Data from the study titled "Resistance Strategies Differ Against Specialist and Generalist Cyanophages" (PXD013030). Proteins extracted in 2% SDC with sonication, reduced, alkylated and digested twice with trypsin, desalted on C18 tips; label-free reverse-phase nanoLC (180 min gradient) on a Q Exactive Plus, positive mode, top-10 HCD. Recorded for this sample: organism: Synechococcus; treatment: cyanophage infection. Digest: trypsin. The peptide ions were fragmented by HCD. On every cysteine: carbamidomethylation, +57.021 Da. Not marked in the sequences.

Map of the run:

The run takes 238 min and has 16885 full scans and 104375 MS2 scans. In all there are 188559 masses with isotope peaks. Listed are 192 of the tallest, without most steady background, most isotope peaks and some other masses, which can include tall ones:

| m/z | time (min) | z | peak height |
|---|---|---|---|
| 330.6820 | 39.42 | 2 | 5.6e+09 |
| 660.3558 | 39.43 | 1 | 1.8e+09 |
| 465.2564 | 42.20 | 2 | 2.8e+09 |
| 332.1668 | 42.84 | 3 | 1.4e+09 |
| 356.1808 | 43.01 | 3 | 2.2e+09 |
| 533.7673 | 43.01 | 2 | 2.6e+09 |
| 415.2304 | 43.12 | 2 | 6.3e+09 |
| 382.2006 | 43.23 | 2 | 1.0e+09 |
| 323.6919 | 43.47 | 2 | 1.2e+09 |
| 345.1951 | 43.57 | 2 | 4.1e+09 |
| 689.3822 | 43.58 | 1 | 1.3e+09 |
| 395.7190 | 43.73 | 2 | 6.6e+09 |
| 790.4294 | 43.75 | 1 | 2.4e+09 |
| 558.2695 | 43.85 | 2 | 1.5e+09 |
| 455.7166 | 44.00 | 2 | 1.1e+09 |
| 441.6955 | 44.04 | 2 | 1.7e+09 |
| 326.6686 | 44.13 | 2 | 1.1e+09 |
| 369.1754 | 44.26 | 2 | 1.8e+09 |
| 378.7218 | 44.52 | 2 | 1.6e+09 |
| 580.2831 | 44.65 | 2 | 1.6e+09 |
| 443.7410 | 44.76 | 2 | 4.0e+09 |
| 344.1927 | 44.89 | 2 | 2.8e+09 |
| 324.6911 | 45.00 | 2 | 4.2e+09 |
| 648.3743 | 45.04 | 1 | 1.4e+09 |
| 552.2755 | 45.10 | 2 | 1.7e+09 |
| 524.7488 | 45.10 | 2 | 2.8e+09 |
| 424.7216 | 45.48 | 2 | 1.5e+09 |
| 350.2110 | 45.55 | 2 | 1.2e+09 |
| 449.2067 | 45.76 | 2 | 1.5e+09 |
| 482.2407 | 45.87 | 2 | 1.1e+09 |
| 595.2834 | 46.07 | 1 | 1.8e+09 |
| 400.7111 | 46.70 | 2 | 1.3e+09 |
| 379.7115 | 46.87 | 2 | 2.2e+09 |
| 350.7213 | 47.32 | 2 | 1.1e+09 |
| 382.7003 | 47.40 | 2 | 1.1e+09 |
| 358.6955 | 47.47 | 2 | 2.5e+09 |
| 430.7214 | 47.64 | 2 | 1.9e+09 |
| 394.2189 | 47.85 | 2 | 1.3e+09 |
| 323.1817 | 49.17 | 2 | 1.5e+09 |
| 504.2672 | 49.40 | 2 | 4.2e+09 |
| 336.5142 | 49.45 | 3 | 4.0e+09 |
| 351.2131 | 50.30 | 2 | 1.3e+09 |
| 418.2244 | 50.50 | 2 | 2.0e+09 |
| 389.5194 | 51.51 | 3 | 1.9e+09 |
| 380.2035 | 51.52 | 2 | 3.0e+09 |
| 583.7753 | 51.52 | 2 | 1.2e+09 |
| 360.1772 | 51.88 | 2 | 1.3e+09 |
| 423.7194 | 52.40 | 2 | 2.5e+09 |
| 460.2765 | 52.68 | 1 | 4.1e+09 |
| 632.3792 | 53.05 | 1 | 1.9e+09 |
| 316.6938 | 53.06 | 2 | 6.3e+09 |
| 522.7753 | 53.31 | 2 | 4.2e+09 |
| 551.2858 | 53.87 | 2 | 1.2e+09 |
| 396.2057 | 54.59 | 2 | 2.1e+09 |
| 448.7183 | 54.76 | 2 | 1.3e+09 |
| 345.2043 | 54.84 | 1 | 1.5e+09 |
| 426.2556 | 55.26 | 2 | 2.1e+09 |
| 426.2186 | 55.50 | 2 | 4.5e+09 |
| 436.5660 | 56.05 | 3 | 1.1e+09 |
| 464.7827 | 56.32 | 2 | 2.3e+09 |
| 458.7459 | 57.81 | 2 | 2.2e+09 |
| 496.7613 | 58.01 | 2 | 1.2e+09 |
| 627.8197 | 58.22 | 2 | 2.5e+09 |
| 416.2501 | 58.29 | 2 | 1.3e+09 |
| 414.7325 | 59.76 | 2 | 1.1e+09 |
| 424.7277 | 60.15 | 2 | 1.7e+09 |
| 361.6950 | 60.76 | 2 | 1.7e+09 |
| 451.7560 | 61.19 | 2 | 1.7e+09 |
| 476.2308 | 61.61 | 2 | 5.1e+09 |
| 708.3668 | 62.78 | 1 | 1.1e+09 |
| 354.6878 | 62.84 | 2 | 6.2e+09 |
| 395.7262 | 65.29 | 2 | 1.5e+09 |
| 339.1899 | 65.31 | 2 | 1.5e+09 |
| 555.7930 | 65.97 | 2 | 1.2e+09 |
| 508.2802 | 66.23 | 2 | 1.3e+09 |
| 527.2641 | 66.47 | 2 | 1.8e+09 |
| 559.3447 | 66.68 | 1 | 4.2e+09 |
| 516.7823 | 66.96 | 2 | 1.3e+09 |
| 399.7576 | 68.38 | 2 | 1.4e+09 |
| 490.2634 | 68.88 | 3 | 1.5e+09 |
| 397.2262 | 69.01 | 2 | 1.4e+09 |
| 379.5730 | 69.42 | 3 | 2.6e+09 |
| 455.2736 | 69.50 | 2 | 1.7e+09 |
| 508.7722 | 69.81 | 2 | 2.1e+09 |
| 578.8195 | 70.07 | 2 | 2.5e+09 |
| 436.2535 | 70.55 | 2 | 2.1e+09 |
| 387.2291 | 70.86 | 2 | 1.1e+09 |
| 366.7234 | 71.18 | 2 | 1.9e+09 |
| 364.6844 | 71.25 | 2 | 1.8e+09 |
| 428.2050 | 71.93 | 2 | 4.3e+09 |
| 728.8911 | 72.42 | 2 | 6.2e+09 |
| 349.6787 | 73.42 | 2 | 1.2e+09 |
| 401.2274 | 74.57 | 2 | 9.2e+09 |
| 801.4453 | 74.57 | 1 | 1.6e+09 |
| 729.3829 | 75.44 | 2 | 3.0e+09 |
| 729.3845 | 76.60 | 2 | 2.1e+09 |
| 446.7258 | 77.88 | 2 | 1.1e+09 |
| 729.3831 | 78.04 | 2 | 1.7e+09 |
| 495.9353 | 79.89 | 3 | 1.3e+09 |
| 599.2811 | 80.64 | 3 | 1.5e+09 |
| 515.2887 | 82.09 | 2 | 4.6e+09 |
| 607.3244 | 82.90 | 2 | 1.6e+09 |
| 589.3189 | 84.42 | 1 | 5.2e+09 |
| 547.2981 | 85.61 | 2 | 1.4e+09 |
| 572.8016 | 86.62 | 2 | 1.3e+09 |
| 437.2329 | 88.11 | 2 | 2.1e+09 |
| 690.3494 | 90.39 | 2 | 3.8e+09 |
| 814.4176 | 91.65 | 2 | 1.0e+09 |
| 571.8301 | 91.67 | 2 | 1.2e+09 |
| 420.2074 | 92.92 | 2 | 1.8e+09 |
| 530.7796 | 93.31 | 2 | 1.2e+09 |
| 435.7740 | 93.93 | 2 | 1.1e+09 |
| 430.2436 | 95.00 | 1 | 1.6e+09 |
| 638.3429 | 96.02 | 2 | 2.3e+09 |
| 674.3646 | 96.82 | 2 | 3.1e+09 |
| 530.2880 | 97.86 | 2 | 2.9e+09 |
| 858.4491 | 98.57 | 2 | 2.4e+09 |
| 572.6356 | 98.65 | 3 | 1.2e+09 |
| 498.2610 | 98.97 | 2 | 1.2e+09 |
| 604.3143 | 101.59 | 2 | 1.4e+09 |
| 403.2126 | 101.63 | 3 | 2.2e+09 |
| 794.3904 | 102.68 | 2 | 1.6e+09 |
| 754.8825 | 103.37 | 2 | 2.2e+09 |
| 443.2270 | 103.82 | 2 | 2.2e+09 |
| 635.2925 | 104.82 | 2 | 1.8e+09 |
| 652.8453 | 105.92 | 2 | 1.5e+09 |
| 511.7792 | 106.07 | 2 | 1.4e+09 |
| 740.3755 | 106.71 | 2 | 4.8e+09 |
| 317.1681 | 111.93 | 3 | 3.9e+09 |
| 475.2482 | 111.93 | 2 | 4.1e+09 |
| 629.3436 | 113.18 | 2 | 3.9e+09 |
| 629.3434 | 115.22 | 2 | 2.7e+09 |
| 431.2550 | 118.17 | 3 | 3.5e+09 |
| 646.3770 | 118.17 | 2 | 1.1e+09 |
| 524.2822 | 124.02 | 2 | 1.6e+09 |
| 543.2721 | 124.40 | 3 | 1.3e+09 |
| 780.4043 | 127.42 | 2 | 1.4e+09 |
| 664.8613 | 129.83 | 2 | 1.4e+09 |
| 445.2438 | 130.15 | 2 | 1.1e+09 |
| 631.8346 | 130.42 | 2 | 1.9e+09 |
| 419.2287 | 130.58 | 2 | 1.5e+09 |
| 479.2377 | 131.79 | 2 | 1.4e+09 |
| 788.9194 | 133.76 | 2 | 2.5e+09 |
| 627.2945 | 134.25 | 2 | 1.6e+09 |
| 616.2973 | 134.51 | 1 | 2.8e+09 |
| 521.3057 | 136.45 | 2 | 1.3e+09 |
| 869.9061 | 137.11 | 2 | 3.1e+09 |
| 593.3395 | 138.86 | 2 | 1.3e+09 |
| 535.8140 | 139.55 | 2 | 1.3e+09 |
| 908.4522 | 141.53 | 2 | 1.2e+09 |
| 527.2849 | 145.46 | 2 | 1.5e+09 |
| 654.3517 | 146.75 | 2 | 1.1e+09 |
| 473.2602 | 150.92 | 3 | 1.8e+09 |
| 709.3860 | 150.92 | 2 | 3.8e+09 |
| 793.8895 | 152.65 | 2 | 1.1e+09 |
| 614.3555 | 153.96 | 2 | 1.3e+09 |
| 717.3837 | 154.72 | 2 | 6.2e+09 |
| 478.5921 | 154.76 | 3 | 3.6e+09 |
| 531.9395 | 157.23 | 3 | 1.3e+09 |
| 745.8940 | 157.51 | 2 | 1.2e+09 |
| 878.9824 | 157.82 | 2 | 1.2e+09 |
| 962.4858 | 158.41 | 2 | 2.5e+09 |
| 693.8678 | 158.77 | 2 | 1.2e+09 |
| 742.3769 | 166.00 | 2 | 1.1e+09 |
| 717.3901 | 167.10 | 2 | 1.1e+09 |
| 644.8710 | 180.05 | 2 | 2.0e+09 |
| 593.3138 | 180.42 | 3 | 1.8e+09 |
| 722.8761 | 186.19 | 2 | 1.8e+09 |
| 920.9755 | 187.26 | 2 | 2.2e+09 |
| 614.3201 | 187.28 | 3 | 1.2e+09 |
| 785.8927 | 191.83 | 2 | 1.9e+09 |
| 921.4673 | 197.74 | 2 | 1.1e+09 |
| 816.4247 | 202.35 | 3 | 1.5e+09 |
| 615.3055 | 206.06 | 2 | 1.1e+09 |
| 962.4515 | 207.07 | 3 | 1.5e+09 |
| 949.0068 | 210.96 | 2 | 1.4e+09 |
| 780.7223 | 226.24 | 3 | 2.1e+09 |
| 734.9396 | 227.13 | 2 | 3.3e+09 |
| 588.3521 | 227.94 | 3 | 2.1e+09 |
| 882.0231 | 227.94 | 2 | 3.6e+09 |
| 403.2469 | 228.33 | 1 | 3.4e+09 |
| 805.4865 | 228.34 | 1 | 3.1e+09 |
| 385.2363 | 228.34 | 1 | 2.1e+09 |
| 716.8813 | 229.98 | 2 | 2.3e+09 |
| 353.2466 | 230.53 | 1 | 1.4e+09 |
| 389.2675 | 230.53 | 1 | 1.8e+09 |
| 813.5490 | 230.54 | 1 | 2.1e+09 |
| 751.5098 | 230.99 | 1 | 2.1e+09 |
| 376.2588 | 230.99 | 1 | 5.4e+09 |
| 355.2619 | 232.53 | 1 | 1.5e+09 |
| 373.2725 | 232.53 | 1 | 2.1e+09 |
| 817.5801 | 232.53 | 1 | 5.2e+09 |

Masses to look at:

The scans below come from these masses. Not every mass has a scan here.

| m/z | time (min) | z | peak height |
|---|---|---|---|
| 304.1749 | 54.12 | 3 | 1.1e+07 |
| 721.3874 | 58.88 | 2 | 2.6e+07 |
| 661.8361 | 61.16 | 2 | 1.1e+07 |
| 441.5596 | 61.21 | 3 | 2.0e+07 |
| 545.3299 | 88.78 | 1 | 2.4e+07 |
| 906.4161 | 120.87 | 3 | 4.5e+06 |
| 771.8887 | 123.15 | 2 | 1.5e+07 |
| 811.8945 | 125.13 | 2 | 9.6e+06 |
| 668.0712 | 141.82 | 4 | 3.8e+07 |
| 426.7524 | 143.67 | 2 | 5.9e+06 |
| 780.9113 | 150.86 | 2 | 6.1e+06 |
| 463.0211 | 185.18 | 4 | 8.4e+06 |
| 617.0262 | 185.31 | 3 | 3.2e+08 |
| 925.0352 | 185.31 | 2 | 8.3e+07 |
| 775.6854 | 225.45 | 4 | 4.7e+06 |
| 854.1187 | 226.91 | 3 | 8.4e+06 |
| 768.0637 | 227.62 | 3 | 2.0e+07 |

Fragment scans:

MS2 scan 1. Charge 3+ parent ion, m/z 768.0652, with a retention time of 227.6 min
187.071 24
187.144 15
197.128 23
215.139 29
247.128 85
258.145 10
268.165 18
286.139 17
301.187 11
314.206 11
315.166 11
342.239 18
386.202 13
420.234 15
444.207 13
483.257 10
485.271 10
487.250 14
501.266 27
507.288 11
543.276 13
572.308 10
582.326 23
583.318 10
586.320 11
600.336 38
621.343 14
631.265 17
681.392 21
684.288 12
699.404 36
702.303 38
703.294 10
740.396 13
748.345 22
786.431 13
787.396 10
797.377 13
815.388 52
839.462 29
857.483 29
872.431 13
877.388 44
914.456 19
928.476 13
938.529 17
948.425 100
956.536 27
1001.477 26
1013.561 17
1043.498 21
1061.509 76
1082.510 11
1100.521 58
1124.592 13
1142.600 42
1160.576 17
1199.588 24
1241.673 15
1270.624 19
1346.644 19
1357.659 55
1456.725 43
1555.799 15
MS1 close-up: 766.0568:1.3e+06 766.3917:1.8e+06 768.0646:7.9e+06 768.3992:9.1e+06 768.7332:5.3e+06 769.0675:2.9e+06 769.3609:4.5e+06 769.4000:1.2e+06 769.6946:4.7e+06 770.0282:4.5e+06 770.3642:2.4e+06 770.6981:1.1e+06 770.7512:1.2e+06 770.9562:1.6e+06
Ion assignments: {"y2 +ID": 247.128, "y6": 748.345, "y7 +E": 877.388, "y8 +A": 948.425, "y9 +L": 1061.509, "y10 +V": 1160.576, "y12 +GE": 1346.644, "b2 +LT": 215.139, "b5 +ASQ": 501.266, "b6 +V": 600.336, "b7 +V": 699.404, "b8 +S": 786.431, "b10 +AV": 956.536, "b11 +G": 1013.561, "b12 +E": 1142.600, "b13 +V": 1241.673, "y9-H2O": 1043.498, "b2-H2O": 197.128, "b3-H2O": 268.165, "b5-H2O": 483.257, "b6-H2O": 582.326, "b7-H2O": 681.392, "b9-H2O": 839.462, "b10-H2O": 938.529, "b12-H2O": 1124.592, "a2": 187.144, "int(GE)": 187.071, "int(VSA)": 258.145, "int(VGE)": 286.139, "int(SQV)": 315.166, "int(ASQV)": 386.202}
Possible peptides:
1) LTASQVVSAVGEVLAERDTEID	near certain

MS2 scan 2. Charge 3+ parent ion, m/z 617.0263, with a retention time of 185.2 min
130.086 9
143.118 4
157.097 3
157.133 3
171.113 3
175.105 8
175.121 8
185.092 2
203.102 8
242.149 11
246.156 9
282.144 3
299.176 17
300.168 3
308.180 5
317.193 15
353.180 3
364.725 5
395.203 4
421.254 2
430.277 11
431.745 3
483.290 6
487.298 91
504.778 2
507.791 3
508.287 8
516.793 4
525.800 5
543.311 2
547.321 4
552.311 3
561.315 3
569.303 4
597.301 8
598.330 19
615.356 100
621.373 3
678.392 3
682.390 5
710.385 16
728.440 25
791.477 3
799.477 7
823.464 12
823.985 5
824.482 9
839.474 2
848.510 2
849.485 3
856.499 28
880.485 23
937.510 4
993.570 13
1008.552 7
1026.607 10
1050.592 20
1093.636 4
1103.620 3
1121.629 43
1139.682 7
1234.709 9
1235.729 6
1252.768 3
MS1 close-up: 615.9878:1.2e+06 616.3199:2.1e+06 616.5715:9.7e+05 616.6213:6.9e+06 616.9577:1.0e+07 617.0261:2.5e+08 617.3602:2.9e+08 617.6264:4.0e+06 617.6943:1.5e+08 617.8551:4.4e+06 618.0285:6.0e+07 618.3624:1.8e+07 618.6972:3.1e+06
Ion assignments: {"y1 +R": 175.121, "y2 +A": 246.156, "y3 +A": 317.193, "y4 +L": 430.277, "y5 +G": 487.298, "y6 +Q": 615.356, "y6 2+": 308.180, "y7 +I": 728.440, "y7 2+": 364.725, "y8 +A": 799.477, "y9 +G": 856.499, "y11 +GI": 1026.607, "y12 +I": 1139.682, "y13 +I": 1252.768, "y17 2+": 823.985, "b2 +TT": 203.102, "b6": 597.301, "b7 +I": 710.385, "b8 +I": 823.464, "b9 +G": 880.485, "b10 +I": 993.570, "b11 +G": 1050.592, "b11 2+": 525.800, "b12 +A": 1121.629, "b12 2+": 561.315, "b13 +I": 1234.709, "y3-NH3": 300.168, "y6-NH3": 598.330, "y9-NH3": 839.474, "y13-NH3": 1235.729, "b2-H2O": 185.092, "b9-H2O 2+": 431.745, "b11-H2O 2+": 516.793, "b12-H2O": 1103.620, "b12-H2O 2+": 552.311, "a2": 175.105, "a6": 569.303, "a7": 682.390, "a12": 1093.636, "int(LG-CO)": 143.118, "int(LG)": 171.113, "int(IQ)": 242.149, "int(SLGH)": 395.203, "int(LGHI)": 421.254, "y17 2+ M+1": 824.482}
Possible peptides:
1) TTSLGHIIGIGAIQGLAAR	near certain

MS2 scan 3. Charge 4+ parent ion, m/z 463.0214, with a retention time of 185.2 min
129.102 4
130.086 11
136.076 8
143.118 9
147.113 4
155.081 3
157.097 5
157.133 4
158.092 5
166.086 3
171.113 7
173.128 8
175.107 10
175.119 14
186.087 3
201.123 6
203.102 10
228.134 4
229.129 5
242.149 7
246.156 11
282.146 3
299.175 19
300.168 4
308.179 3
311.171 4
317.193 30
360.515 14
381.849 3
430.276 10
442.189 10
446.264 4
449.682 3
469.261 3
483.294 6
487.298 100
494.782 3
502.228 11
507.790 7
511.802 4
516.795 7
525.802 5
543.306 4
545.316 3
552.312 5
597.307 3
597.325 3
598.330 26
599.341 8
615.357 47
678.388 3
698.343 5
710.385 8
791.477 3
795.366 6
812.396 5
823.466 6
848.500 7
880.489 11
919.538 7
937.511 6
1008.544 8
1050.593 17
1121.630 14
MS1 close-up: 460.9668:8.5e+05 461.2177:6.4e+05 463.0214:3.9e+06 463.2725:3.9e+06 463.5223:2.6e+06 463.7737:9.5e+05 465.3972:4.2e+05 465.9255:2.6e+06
Same neutral mass as scan 2, at another charge and at about the same time. Shared peaks include scan 2's b12, y1, y2, y3, y4, y5, y6 and y6 2+.
Ion assignments: {"y1 +R": 175.119, "y2 +A": 246.156, "y3 +A": 317.193, "y4 +L": 430.276, "y5 +G": 487.298, "y6 +Q": 615.357, "y6 2+": 308.179, "b2 +TT": 203.102, "b7": 710.385, "b8 +I": 823.466, "b9 +G": 880.489, "b11 +IG": 1050.593, "b11 2+": 525.802, "b12 +A": 1121.630, "y1-NH3": 158.092, "y2-NH3": 229.129, "y3-NH3": 300.168, "y6-NH3": 598.330, "b11-H2O 2+": 516.795, "b12-H2O 2+": 552.312, "a2": 175.107, "int(LG-CO)": 143.118, "int(LG)": 171.113, "int(SL-CO)": 173.128, "int(QG)": 186.087, "int(SL)": 201.123, "int(GIG)": 228.134, "int(IQ)": 242.149}
Possible peptides:
1) TTSLGHIIGIGAIQGLAAR	near certain

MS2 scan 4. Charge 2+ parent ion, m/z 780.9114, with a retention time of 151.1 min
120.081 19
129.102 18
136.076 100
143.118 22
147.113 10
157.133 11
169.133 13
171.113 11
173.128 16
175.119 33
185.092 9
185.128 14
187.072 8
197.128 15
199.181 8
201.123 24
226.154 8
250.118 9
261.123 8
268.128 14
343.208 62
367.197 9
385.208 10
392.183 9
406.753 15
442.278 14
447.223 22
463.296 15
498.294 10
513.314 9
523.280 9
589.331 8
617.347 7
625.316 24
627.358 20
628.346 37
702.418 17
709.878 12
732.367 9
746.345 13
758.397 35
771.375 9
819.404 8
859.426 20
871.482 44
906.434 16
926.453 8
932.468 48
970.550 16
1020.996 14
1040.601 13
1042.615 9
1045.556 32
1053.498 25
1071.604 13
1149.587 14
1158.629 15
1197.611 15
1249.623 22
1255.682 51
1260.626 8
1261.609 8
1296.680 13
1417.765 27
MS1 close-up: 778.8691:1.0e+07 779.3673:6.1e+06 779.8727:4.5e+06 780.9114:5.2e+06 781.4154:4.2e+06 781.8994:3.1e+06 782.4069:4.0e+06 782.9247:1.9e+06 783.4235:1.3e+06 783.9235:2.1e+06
Ion assignments: {"y1 +R": 175.119, "y3 +PA": 343.208, "y4 +V": 442.278, "y5 +A": 513.314, "y6 +N": 627.358, "y7 +M": 758.397, "y8 +L": 871.482, "y9 +V": 970.550, "y10 +T": 1071.604, "y11 +S": 1158.629, "y12 +P": 1255.682, "y12 2+": 628.346, "y13 2+ +Y": 709.878, "int(PSTV)": 385.208, "int(PSTVL)": 498.294, "imm(Y)": 136.076}
Possible peptides:
1) AAYPSTVLMNAVPAR	near certain

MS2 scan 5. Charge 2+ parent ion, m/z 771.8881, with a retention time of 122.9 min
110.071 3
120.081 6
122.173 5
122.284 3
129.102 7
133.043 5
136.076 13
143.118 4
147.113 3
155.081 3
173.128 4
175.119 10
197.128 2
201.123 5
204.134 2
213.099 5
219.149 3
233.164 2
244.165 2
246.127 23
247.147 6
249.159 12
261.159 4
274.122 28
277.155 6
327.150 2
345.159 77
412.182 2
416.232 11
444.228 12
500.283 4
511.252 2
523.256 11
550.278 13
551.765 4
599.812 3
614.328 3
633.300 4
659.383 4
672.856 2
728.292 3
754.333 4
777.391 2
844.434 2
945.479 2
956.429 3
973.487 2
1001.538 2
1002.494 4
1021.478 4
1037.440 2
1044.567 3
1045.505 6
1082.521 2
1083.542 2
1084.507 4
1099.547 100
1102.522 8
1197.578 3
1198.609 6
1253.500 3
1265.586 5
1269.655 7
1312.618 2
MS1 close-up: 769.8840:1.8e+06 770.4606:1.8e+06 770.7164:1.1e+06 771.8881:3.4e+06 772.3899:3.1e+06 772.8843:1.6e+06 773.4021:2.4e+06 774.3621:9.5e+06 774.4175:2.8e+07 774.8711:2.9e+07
Ion assignments: {"y1 +R": 175.119, "y6": 659.383, "y9 +GND": 945.479, "y10 +G": 1002.494, "y11 +P": 1099.547, "y11 2+": 550.278, "y12 +V": 1198.609, "y12 2+": 599.812, "y13 +A": 1269.655, "b2 +CI": 274.122, "b3 +A": 345.159, "b4 +V": 444.228, "y11-NH3": 1082.521, "b3-H2O": 327.150, "a1": 133.043, "a2": 246.127, "a4": 416.232, "int(PG)": 155.081, "int(LS-CO)": 173.128, "int(VP)": 197.128, "int(LS)": 201.123}
Possible peptides:
1) CIAVPGGNDALSNVR	near certain

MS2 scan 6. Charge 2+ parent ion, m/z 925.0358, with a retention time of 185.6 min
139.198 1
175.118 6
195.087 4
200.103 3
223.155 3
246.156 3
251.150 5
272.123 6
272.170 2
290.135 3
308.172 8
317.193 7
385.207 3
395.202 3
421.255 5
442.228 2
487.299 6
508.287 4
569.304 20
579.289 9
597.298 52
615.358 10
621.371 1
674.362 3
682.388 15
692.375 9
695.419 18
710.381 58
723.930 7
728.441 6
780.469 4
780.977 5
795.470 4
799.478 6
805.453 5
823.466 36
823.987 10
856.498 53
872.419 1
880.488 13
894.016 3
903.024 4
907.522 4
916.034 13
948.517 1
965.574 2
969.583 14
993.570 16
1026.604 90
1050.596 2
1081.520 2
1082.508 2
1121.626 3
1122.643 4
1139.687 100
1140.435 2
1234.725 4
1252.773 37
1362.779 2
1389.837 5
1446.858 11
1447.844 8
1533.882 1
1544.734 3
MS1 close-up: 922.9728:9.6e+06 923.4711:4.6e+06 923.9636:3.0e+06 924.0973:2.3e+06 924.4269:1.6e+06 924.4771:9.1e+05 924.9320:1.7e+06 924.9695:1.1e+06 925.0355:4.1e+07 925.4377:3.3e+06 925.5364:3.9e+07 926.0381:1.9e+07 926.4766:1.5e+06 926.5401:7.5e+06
The same neutral mass as scan 2, at another charge and at about the same time. The peaks in common include that scan's y6, y7, y8, y9, y11, y12, y13 and y17 2+.
Ion assignments: {"y1 +R": 175.118, "y2 +A": 246.156, "y3 +A": 317.193, "y5 +GL": 487.299, "y6 +Q": 615.358, "y7 +I": 728.441, "y8 +A": 799.478, "y9 +G": 856.498, "y10 +I": 969.583, "y11 +G": 1026.604, "y12 +I": 1139.687, "y13 +I": 1252.773, "y14 +H": 1389.837, "y14 2+": 695.419, "y15 +G": 1446.858, "y15 2+": 723.930, "y16 2+ +L": 780.469, "y17 2+ +S": 823.987, "b3 +TTS": 290.135, "b6 +LGH": 597.298, "b7 +I": 710.381, "b8 +I": 823.466, "b9 +G": 880.488, "b10 +I": 993.570, "b11 +G": 1050.596, "b12 +A": 1121.626, "b13 +I": 1234.725, "b14 +Q": 1362.779, "b3-H2O": 272.123, "b4-H2O": 385.207, "b5-H2O": 442.228, "b6-H2O": 579.289, "b7-H2O": 692.375, "b8-H2O": 805.453, "a6": 569.304, "a7": 682.388, "a8": 795.470, "a10": 965.574, "precursor-H2O 2+": 916.034, "int(GH)": 195.087, "int(HI-CO)": 223.155, "int(HI)": 251.150, "int(LGH)": 308.172, "int(SLGH)": 395.202, "int(LGHI)": 421.255, "y16 2+ M+1": 780.977}
Possible peptides:
1) TTSLGHIIGIGAIQGLAAR	near certain

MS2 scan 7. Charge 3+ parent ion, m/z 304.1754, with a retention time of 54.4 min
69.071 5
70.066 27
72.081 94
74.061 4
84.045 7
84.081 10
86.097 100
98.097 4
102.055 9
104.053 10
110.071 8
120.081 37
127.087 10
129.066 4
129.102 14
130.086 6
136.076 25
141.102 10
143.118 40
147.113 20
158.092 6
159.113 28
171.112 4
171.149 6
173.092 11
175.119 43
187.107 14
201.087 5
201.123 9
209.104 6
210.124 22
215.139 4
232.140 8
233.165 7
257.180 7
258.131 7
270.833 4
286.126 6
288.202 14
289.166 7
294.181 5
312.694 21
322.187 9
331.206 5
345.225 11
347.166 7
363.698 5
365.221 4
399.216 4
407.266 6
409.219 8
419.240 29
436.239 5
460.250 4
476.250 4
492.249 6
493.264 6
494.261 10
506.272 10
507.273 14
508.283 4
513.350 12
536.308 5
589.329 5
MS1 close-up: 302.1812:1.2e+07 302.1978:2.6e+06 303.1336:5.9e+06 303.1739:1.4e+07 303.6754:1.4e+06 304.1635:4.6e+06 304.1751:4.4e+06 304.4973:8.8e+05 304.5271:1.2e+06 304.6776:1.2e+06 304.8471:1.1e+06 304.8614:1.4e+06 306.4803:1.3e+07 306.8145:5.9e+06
Ion assignments: {"y1 +R": 175.119, "y4 +DSV": 476.250, "y5 +L": 589.329, "y6 2+ +H": 363.698, "y7 2+ +A": 399.216, "b3 +IAH": 322.187, "y1-NH3": 158.092, "imm(V)": 72.081, "imm(L/I)": 86.097, "imm(H)": 110.071}
Possible peptides:
1) IAHLDSVR	likely

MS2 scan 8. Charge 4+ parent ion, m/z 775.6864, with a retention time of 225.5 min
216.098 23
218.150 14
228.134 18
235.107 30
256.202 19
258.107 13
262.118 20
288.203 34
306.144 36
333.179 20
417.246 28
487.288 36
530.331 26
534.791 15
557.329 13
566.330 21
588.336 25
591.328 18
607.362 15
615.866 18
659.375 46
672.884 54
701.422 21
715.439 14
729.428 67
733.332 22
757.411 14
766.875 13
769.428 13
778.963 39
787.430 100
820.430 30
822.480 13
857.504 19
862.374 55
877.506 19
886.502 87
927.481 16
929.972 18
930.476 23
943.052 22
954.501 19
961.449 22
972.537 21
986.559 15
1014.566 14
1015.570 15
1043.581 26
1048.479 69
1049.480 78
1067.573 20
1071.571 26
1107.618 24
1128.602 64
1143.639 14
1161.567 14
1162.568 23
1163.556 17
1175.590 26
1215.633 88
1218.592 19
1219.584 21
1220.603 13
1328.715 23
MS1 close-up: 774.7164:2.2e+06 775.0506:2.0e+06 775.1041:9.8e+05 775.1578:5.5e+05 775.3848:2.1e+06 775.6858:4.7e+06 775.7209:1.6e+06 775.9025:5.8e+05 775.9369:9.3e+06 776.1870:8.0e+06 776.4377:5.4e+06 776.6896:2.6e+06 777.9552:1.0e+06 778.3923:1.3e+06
Ion assignments: {"y2 +LR": 288.203, "y3 +E": 417.246, "y4 +L": 530.331, "y5 +E": 659.375, "y6 +Q": 787.430, "y7 +V": 886.502, "y8 +Q": 1014.566, "y9 +G": 1071.571, "y10 +G": 1128.602, "y11 +S": 1215.633, "y12 +L": 1328.715, "b10 2+": 566.330, "b11 2+ +V": 615.866, "b13 2+ +GG": 672.884, "b14 2+ +L": 729.428, "b15 2+ +V": 778.963, "b16 2+ +S": 822.480, "b18 2+ +QL": 943.052, "b19 2+ +S": 986.559, "b21 2+ +GG": 1043.581, "b22 2+ +Q": 1107.618, "y6-H2O": 769.428, "b10-H2O 2+": 557.329, "b17-H2O 2+": 877.506, "int(SQ)": 216.098, "int(QV)": 228.134, "int(QE)": 258.107, "y8 M+1": 1015.570}
Possible peptides:
1) LKPHLQLAETVGGLVSQLSGGQVQELELR	near certain
Probable co-eluting peptide: SFALTALAEAEGISVEDDAVDAK, charge 3, m/z 774.72; its peaks: y2 218.150, b2 235.107, b3 306.144, y3 333.179, y7 733.332, y8 862.374, y9 961.449, y10 1048.479, y11 1161.567, y12 1218.592

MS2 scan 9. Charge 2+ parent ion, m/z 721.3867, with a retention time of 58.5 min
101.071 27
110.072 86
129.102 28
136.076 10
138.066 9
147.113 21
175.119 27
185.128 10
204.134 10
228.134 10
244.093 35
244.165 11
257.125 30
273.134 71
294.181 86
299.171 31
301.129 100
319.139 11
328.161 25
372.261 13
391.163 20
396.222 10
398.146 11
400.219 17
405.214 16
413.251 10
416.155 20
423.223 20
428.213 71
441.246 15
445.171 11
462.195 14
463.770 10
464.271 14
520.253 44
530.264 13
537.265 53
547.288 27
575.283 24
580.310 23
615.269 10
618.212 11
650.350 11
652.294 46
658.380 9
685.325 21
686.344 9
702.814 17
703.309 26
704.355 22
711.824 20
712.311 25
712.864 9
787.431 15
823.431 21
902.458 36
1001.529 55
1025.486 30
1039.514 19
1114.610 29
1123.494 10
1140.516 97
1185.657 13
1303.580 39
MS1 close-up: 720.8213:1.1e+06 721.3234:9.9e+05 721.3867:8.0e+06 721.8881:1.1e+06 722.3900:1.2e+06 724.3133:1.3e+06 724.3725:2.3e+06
Ion assignments: {"y1 +K": 147.113, "y3 +PK": 372.261, "y7": 787.431, "y8 +D": 902.458, "y9 +V": 1001.529, "y10 +L": 1114.610, "y11 +A": 1185.657, "b3 +AGQ": 257.125, "b4 +A": 328.161, "b5 +L": 441.246, "y1-H2O": 129.102, "a2": 101.071, "a5": 413.251}
Possible peptides:
1) AGQALVDEANTPKK	near certain

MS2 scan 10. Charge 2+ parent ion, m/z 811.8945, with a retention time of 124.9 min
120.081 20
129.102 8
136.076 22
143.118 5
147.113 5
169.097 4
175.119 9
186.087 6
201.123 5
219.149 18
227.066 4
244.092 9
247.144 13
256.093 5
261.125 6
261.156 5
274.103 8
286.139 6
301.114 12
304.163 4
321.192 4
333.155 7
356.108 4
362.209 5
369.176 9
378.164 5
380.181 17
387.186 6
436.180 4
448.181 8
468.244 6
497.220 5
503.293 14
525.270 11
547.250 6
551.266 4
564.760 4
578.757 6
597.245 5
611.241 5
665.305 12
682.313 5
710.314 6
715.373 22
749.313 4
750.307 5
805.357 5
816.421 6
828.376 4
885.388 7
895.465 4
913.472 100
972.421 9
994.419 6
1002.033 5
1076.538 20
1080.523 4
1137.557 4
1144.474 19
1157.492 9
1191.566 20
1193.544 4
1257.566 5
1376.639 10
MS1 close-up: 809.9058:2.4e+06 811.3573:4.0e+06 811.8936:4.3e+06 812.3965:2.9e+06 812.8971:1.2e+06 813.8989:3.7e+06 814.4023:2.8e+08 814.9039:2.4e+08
Ion assignments: {"y1 +R": 175.119, "y5": 503.293, "y7 +PD": 715.373, "y8 +T": 816.421, "y9 +P": 913.472, "y10 +Y": 1076.538, "y11 +D": 1191.566, "y13 +GQ": 1376.639, "b2 +VF": 247.144, "b3 +G": 304.163, "b5 +QD": 547.250, "b6 +Y": 710.314, "y9-H2O": 895.465, "a2": 219.149, "int(GQ)": 186.087, "int(QD)": 244.092, "int(DGT-H2O)": 256.093, "int(YP)": 261.125, "int(DGT)": 274.103, "int(GQD)": 301.114, "int(FGQ)": 333.155, "int(FGQD)": 448.181, "imm(F)": 120.081, "imm(Y)": 136.076}
Possible peptides:
1) VFGQDYPTPDGTGIR	near certain

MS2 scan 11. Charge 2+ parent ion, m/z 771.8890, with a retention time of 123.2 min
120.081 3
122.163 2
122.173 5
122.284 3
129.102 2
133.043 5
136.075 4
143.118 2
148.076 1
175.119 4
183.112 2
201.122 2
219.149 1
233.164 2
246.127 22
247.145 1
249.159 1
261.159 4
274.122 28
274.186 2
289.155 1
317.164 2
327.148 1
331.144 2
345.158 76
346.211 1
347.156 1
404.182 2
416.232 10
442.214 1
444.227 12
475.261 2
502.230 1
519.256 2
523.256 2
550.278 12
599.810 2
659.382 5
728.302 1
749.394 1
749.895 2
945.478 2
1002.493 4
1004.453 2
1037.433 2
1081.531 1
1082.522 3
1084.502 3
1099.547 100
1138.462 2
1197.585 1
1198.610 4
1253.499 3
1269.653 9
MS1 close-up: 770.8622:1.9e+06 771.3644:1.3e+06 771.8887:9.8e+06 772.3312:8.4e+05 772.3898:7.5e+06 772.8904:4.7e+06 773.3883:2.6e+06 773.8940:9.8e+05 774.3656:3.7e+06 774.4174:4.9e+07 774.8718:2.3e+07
The same precursor as scan 5 and at about the same time. The peaks in common include that scan's y6, y9, y10, y11, y11 2+, y12, y12 2+ and y13.
Ion assignments: {"y1 +R": 175.119, "y2 +V": 274.186, "y4 +SN": 475.261, "y6 +AL": 659.382, "y9 +GND": 945.478, "y10 +G": 1002.493, "y11 +P": 1099.547, "y11 2+": 550.278, "y12 +V": 1198.610, "y12 2+": 599.810, "y13 +A": 1269.653, "b2 +CI": 274.122, "b3 +A": 345.158, "b4 +V": 444.227, "y11-H2O": 1081.531, "y11-NH3": 1082.522, "b3-H2O": 327.148, "a1": 133.043, "a2": 246.127, "a3": 317.164, "a4": 416.232, "int(LS-H2O)": 183.112, "int(LS)": 201.122}
Possible peptides:
1) CIAVPGGNDALSNVR	near certain

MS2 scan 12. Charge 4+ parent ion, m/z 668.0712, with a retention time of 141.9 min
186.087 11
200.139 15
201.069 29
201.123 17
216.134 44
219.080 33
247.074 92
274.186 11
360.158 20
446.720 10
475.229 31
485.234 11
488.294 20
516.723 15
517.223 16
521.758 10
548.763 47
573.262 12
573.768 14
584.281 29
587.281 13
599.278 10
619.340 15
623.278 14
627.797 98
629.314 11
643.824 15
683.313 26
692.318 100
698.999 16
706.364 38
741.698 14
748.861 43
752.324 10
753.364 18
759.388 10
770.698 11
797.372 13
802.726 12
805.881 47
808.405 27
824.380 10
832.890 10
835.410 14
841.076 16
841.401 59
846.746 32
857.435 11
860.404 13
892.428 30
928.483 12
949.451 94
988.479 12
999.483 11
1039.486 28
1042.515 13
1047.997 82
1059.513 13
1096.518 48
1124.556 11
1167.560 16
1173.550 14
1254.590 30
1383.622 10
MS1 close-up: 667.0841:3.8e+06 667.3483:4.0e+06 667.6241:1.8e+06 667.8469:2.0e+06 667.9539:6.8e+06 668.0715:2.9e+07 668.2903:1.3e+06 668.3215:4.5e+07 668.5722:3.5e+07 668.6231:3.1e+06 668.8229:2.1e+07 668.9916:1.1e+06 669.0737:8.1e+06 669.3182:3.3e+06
Ion assignments: {"y4": 488.294, "y5 +M": 619.340, "y6 +S": 706.364, "y7 +E": 835.410, "y8 +G": 892.428, "y8 2+": 446.720, "y9 +G": 949.451, "y9 2+": 475.229, "y10 +F": 1096.518, "y10 2+": 548.763, "y11 +A": 1167.560, "y11 2+": 584.281, "y12 +S": 1254.590, "y12 2+": 627.797, "y13 +E": 1383.622, "y13 2+": 692.318, "y14 2+ +L": 748.861, "y15 2+ +N": 805.881, "y16 2+ +A": 841.401, "y20 2+": 1047.997, "y20 3+": 698.999, "y21 3+ +K": 741.698, "y23 3+ +LS": 808.405, "y24 3+ +D": 846.746, "b2 +MD": 247.074, "b3 +L": 360.158, "b9": 988.479, "b10 +A": 1059.513, "b11 +N": 1173.550, "b11 2+": 587.281, "b12 2+ +L": 643.824, "y13-H2O 2+": 683.313, "y15-NH3 2+": 797.372, "y16-NH3 2+": 832.890, "y20-NH3 2+": 1039.486, "a2": 219.080, "int(AN)": 186.087, "int(LS)": 201.123, "int(SK)": 216.134, "int(PSTQA)": 485.234, "int(PSTQAN)": 599.278}
Possible peptides:
1) MDLSKPSTQANLESAFGGESMANRK	near certain

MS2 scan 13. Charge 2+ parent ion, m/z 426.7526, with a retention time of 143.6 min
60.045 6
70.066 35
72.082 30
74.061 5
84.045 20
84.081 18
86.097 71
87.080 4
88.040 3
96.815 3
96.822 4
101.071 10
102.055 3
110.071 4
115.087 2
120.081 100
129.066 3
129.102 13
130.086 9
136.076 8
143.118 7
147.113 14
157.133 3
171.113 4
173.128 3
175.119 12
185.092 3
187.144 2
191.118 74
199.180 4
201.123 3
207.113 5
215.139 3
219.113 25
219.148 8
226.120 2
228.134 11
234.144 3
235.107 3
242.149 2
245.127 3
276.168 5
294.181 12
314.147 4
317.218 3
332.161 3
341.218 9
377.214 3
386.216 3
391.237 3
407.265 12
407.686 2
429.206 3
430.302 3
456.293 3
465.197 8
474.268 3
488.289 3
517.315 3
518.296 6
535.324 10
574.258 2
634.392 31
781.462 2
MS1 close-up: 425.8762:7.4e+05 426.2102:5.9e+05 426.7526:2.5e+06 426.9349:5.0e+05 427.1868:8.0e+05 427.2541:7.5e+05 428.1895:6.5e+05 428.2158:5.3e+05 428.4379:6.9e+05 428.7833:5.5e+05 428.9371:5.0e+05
Ion assignments: {"y1 +K": 147.113, "y2 +F": 294.181, "y3 +L": 407.265, "y4 +Q": 535.324, "y5 +V": 634.392, "y6 +F": 781.462, "y6 2+": 391.237, "b2 +AF": 219.113, "y1-H2O": 129.102, "y1-NH3": 130.086, "y4-H2O": 517.315, "y4-NH3": 518.296, "a2": 191.118, "int(VQ)": 228.134, "int(QL)": 242.149, "int(VQL)": 341.218, "int(FVQL)": 488.289, "imm(V)": 72.082, "imm(Q-NH3)": 84.045, "imm(K-NH3)": 84.081, "imm(L/I)": 86.097, "imm(Q)": 101.071, "imm(F)": 120.081}
Possible peptides:
1) AFVQLFK	near certain

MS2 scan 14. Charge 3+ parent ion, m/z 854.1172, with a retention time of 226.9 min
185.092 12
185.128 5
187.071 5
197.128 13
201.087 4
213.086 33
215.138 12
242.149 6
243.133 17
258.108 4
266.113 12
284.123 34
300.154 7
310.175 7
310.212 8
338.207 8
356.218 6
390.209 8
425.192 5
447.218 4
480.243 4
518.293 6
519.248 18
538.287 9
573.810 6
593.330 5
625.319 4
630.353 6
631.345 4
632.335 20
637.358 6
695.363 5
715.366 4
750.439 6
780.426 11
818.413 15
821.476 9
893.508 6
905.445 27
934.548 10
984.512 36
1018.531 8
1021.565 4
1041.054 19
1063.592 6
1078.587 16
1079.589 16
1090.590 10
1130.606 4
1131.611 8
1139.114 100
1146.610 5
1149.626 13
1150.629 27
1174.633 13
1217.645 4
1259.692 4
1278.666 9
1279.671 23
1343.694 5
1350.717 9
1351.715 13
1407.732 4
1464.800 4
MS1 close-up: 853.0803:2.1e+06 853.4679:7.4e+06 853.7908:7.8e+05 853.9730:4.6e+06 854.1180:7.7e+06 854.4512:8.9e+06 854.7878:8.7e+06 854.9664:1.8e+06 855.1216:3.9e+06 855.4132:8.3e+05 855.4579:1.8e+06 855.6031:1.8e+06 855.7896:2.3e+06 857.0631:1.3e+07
Ion assignments: {"y4": 390.209, "y5 +E": 519.248, "y6 +L": 632.335, "y7 +W": 818.413, "y8 +S": 905.445, "y9 +L": 1018.531, "y10 +L": 1131.611, "y12 +PD": 1343.694, "y17 2+": 984.512, "y18 2+ +L": 1041.054, "y19 2+ +V": 1090.590, "y20 2+ +P": 1139.114, "y21 2+ +A": 1174.633, "b2 +DP": 213.086, "b3 +A": 284.123, "b5 +PV": 480.243, "b6 +L": 593.330, "b11": 1217.645, "b13 2+ +PD": 715.366, "y20-NH3 2+": 1130.606, "b3-H2O": 266.113, "a2": 185.092, "int(PV)": 197.128, "int(EA)": 201.087, "int(PVL)": 310.212}
Possible peptides:
1) DPAPVLPLREEPDLLSWLEASGR	near certain
Probable co-eluting peptide: ELLAESELALVLDYK, charge 2, m/z 853.46; its peaks: b2 243.133, y2 310.175, b3 356.218, y4 538.287, y5 637.358, y6 750.439, y7 821.476, y10 1150.629, y11 1279.671, y12 1350.717

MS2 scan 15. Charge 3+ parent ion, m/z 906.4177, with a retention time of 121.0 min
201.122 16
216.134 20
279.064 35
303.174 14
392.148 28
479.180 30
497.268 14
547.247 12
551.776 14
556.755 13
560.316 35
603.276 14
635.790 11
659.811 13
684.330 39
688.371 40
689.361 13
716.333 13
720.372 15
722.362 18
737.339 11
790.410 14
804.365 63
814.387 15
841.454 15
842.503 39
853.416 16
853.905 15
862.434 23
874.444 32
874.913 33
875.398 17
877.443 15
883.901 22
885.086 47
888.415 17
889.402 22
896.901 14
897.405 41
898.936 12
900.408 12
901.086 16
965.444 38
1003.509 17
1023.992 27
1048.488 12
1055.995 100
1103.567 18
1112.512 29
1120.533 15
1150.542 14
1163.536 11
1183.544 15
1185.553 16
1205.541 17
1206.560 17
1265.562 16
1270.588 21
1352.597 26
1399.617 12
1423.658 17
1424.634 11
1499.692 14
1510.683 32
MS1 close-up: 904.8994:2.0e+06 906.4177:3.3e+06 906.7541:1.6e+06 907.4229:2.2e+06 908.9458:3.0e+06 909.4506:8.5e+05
Ion assignments: {"y6": 722.362, "y9 +GGE": 965.444, "y10 +F": 1112.512, "y10 2+": 556.755, "y11 +A": 1183.544, "y12 +S": 1270.588, "y12 2+": 635.790, "y13 +E": 1399.617, "y20 2+": 1055.995, "y22 2+ +SK": 1163.536, "b2 +M[+31.9898]D": 279.064, "b3 +L": 392.148, "b4 +S": 479.180, "b11": 1205.541, "b11 2+": 603.276, "b12 2+ +L": 659.811, "y20-CH4SO 2+": 1023.992, "b17-NH3 2+": 896.901, "precursor-CH4SO 3+": 885.086, "precursor-H2O 3+": 900.408}
Possible peptides:
1) M[+31.9898]DLSKPSTQANLESAFGGESM[+15.9949]ANRK	toss-up

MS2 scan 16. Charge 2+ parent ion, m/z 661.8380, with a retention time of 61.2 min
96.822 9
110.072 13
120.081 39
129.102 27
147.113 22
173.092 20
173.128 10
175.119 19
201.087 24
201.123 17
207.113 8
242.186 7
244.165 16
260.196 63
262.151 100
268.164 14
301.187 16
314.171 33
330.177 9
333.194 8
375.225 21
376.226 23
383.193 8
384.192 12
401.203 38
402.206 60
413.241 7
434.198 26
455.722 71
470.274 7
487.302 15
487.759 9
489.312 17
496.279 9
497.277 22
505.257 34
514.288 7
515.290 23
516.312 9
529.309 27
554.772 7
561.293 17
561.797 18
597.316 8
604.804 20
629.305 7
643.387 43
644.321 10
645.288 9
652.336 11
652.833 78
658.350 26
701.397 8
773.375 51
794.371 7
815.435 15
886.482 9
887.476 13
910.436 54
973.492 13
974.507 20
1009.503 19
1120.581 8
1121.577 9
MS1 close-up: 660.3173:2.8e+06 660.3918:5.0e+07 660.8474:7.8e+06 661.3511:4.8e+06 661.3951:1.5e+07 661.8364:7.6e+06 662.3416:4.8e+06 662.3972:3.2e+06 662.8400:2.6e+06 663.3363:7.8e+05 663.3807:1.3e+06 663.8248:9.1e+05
Ion assignments: {"y1 +R": 175.119, "y5": 529.309, "y6 +E": 658.350, "y7 +D": 773.375, "y8 +H": 910.436, "y8 2+": 455.722, "y9 +V": 1009.503, "y9 2+": 505.257, "y10 2+ +I": 561.797, "y11 2+ +A": 597.316, "b2 +EA": 201.087, "b3 +I": 314.171, "b4 +V": 413.241, "b7 +HDE": 794.371, "a2": 173.092, "precursor-H2O 2+": 652.833, "int(EPGV)": 383.193, "imm(H)": 110.072}
Possible peptides:
1) EAIVHDEPGVTR	near certain

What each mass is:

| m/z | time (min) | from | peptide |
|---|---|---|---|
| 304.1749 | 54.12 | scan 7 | IAHLDSVR (uncertain) |
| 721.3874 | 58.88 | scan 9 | AGQALVDEANTPKK |
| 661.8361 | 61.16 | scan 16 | EAIVHDEPGVTR |
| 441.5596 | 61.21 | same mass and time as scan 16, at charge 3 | EAIVHDEPGVTR |
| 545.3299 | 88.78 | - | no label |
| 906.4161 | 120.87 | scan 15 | M[+31.9898]DLSKPSTQANLESAFGGESM[+15.9949]ANRK (only a guess) |
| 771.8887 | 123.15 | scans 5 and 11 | CIAVPGGNDALSNVR |
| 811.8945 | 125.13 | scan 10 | VFGQDYPTPDGTGIR |
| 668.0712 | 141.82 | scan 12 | MDLSKPSTQANLESAFGGESMANRK |
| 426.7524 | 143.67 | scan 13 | AFVQLFK |
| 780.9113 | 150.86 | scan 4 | AAYPSTVLMNAVPAR |
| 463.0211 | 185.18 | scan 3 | TTSLGHIIGIGAIQGLAAR |
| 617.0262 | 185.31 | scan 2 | TTSLGHIIGIGAIQGLAAR |
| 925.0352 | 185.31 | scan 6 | TTSLGHIIGIGAIQGLAAR |
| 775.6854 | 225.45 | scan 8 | LKPHLQLAETVGGLVSQLSGGQVQELELR |
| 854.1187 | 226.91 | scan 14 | DPAPVLPLREEPDLLSWLEASGR |
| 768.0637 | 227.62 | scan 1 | LTASQVVSAVGEVLAERDTEID |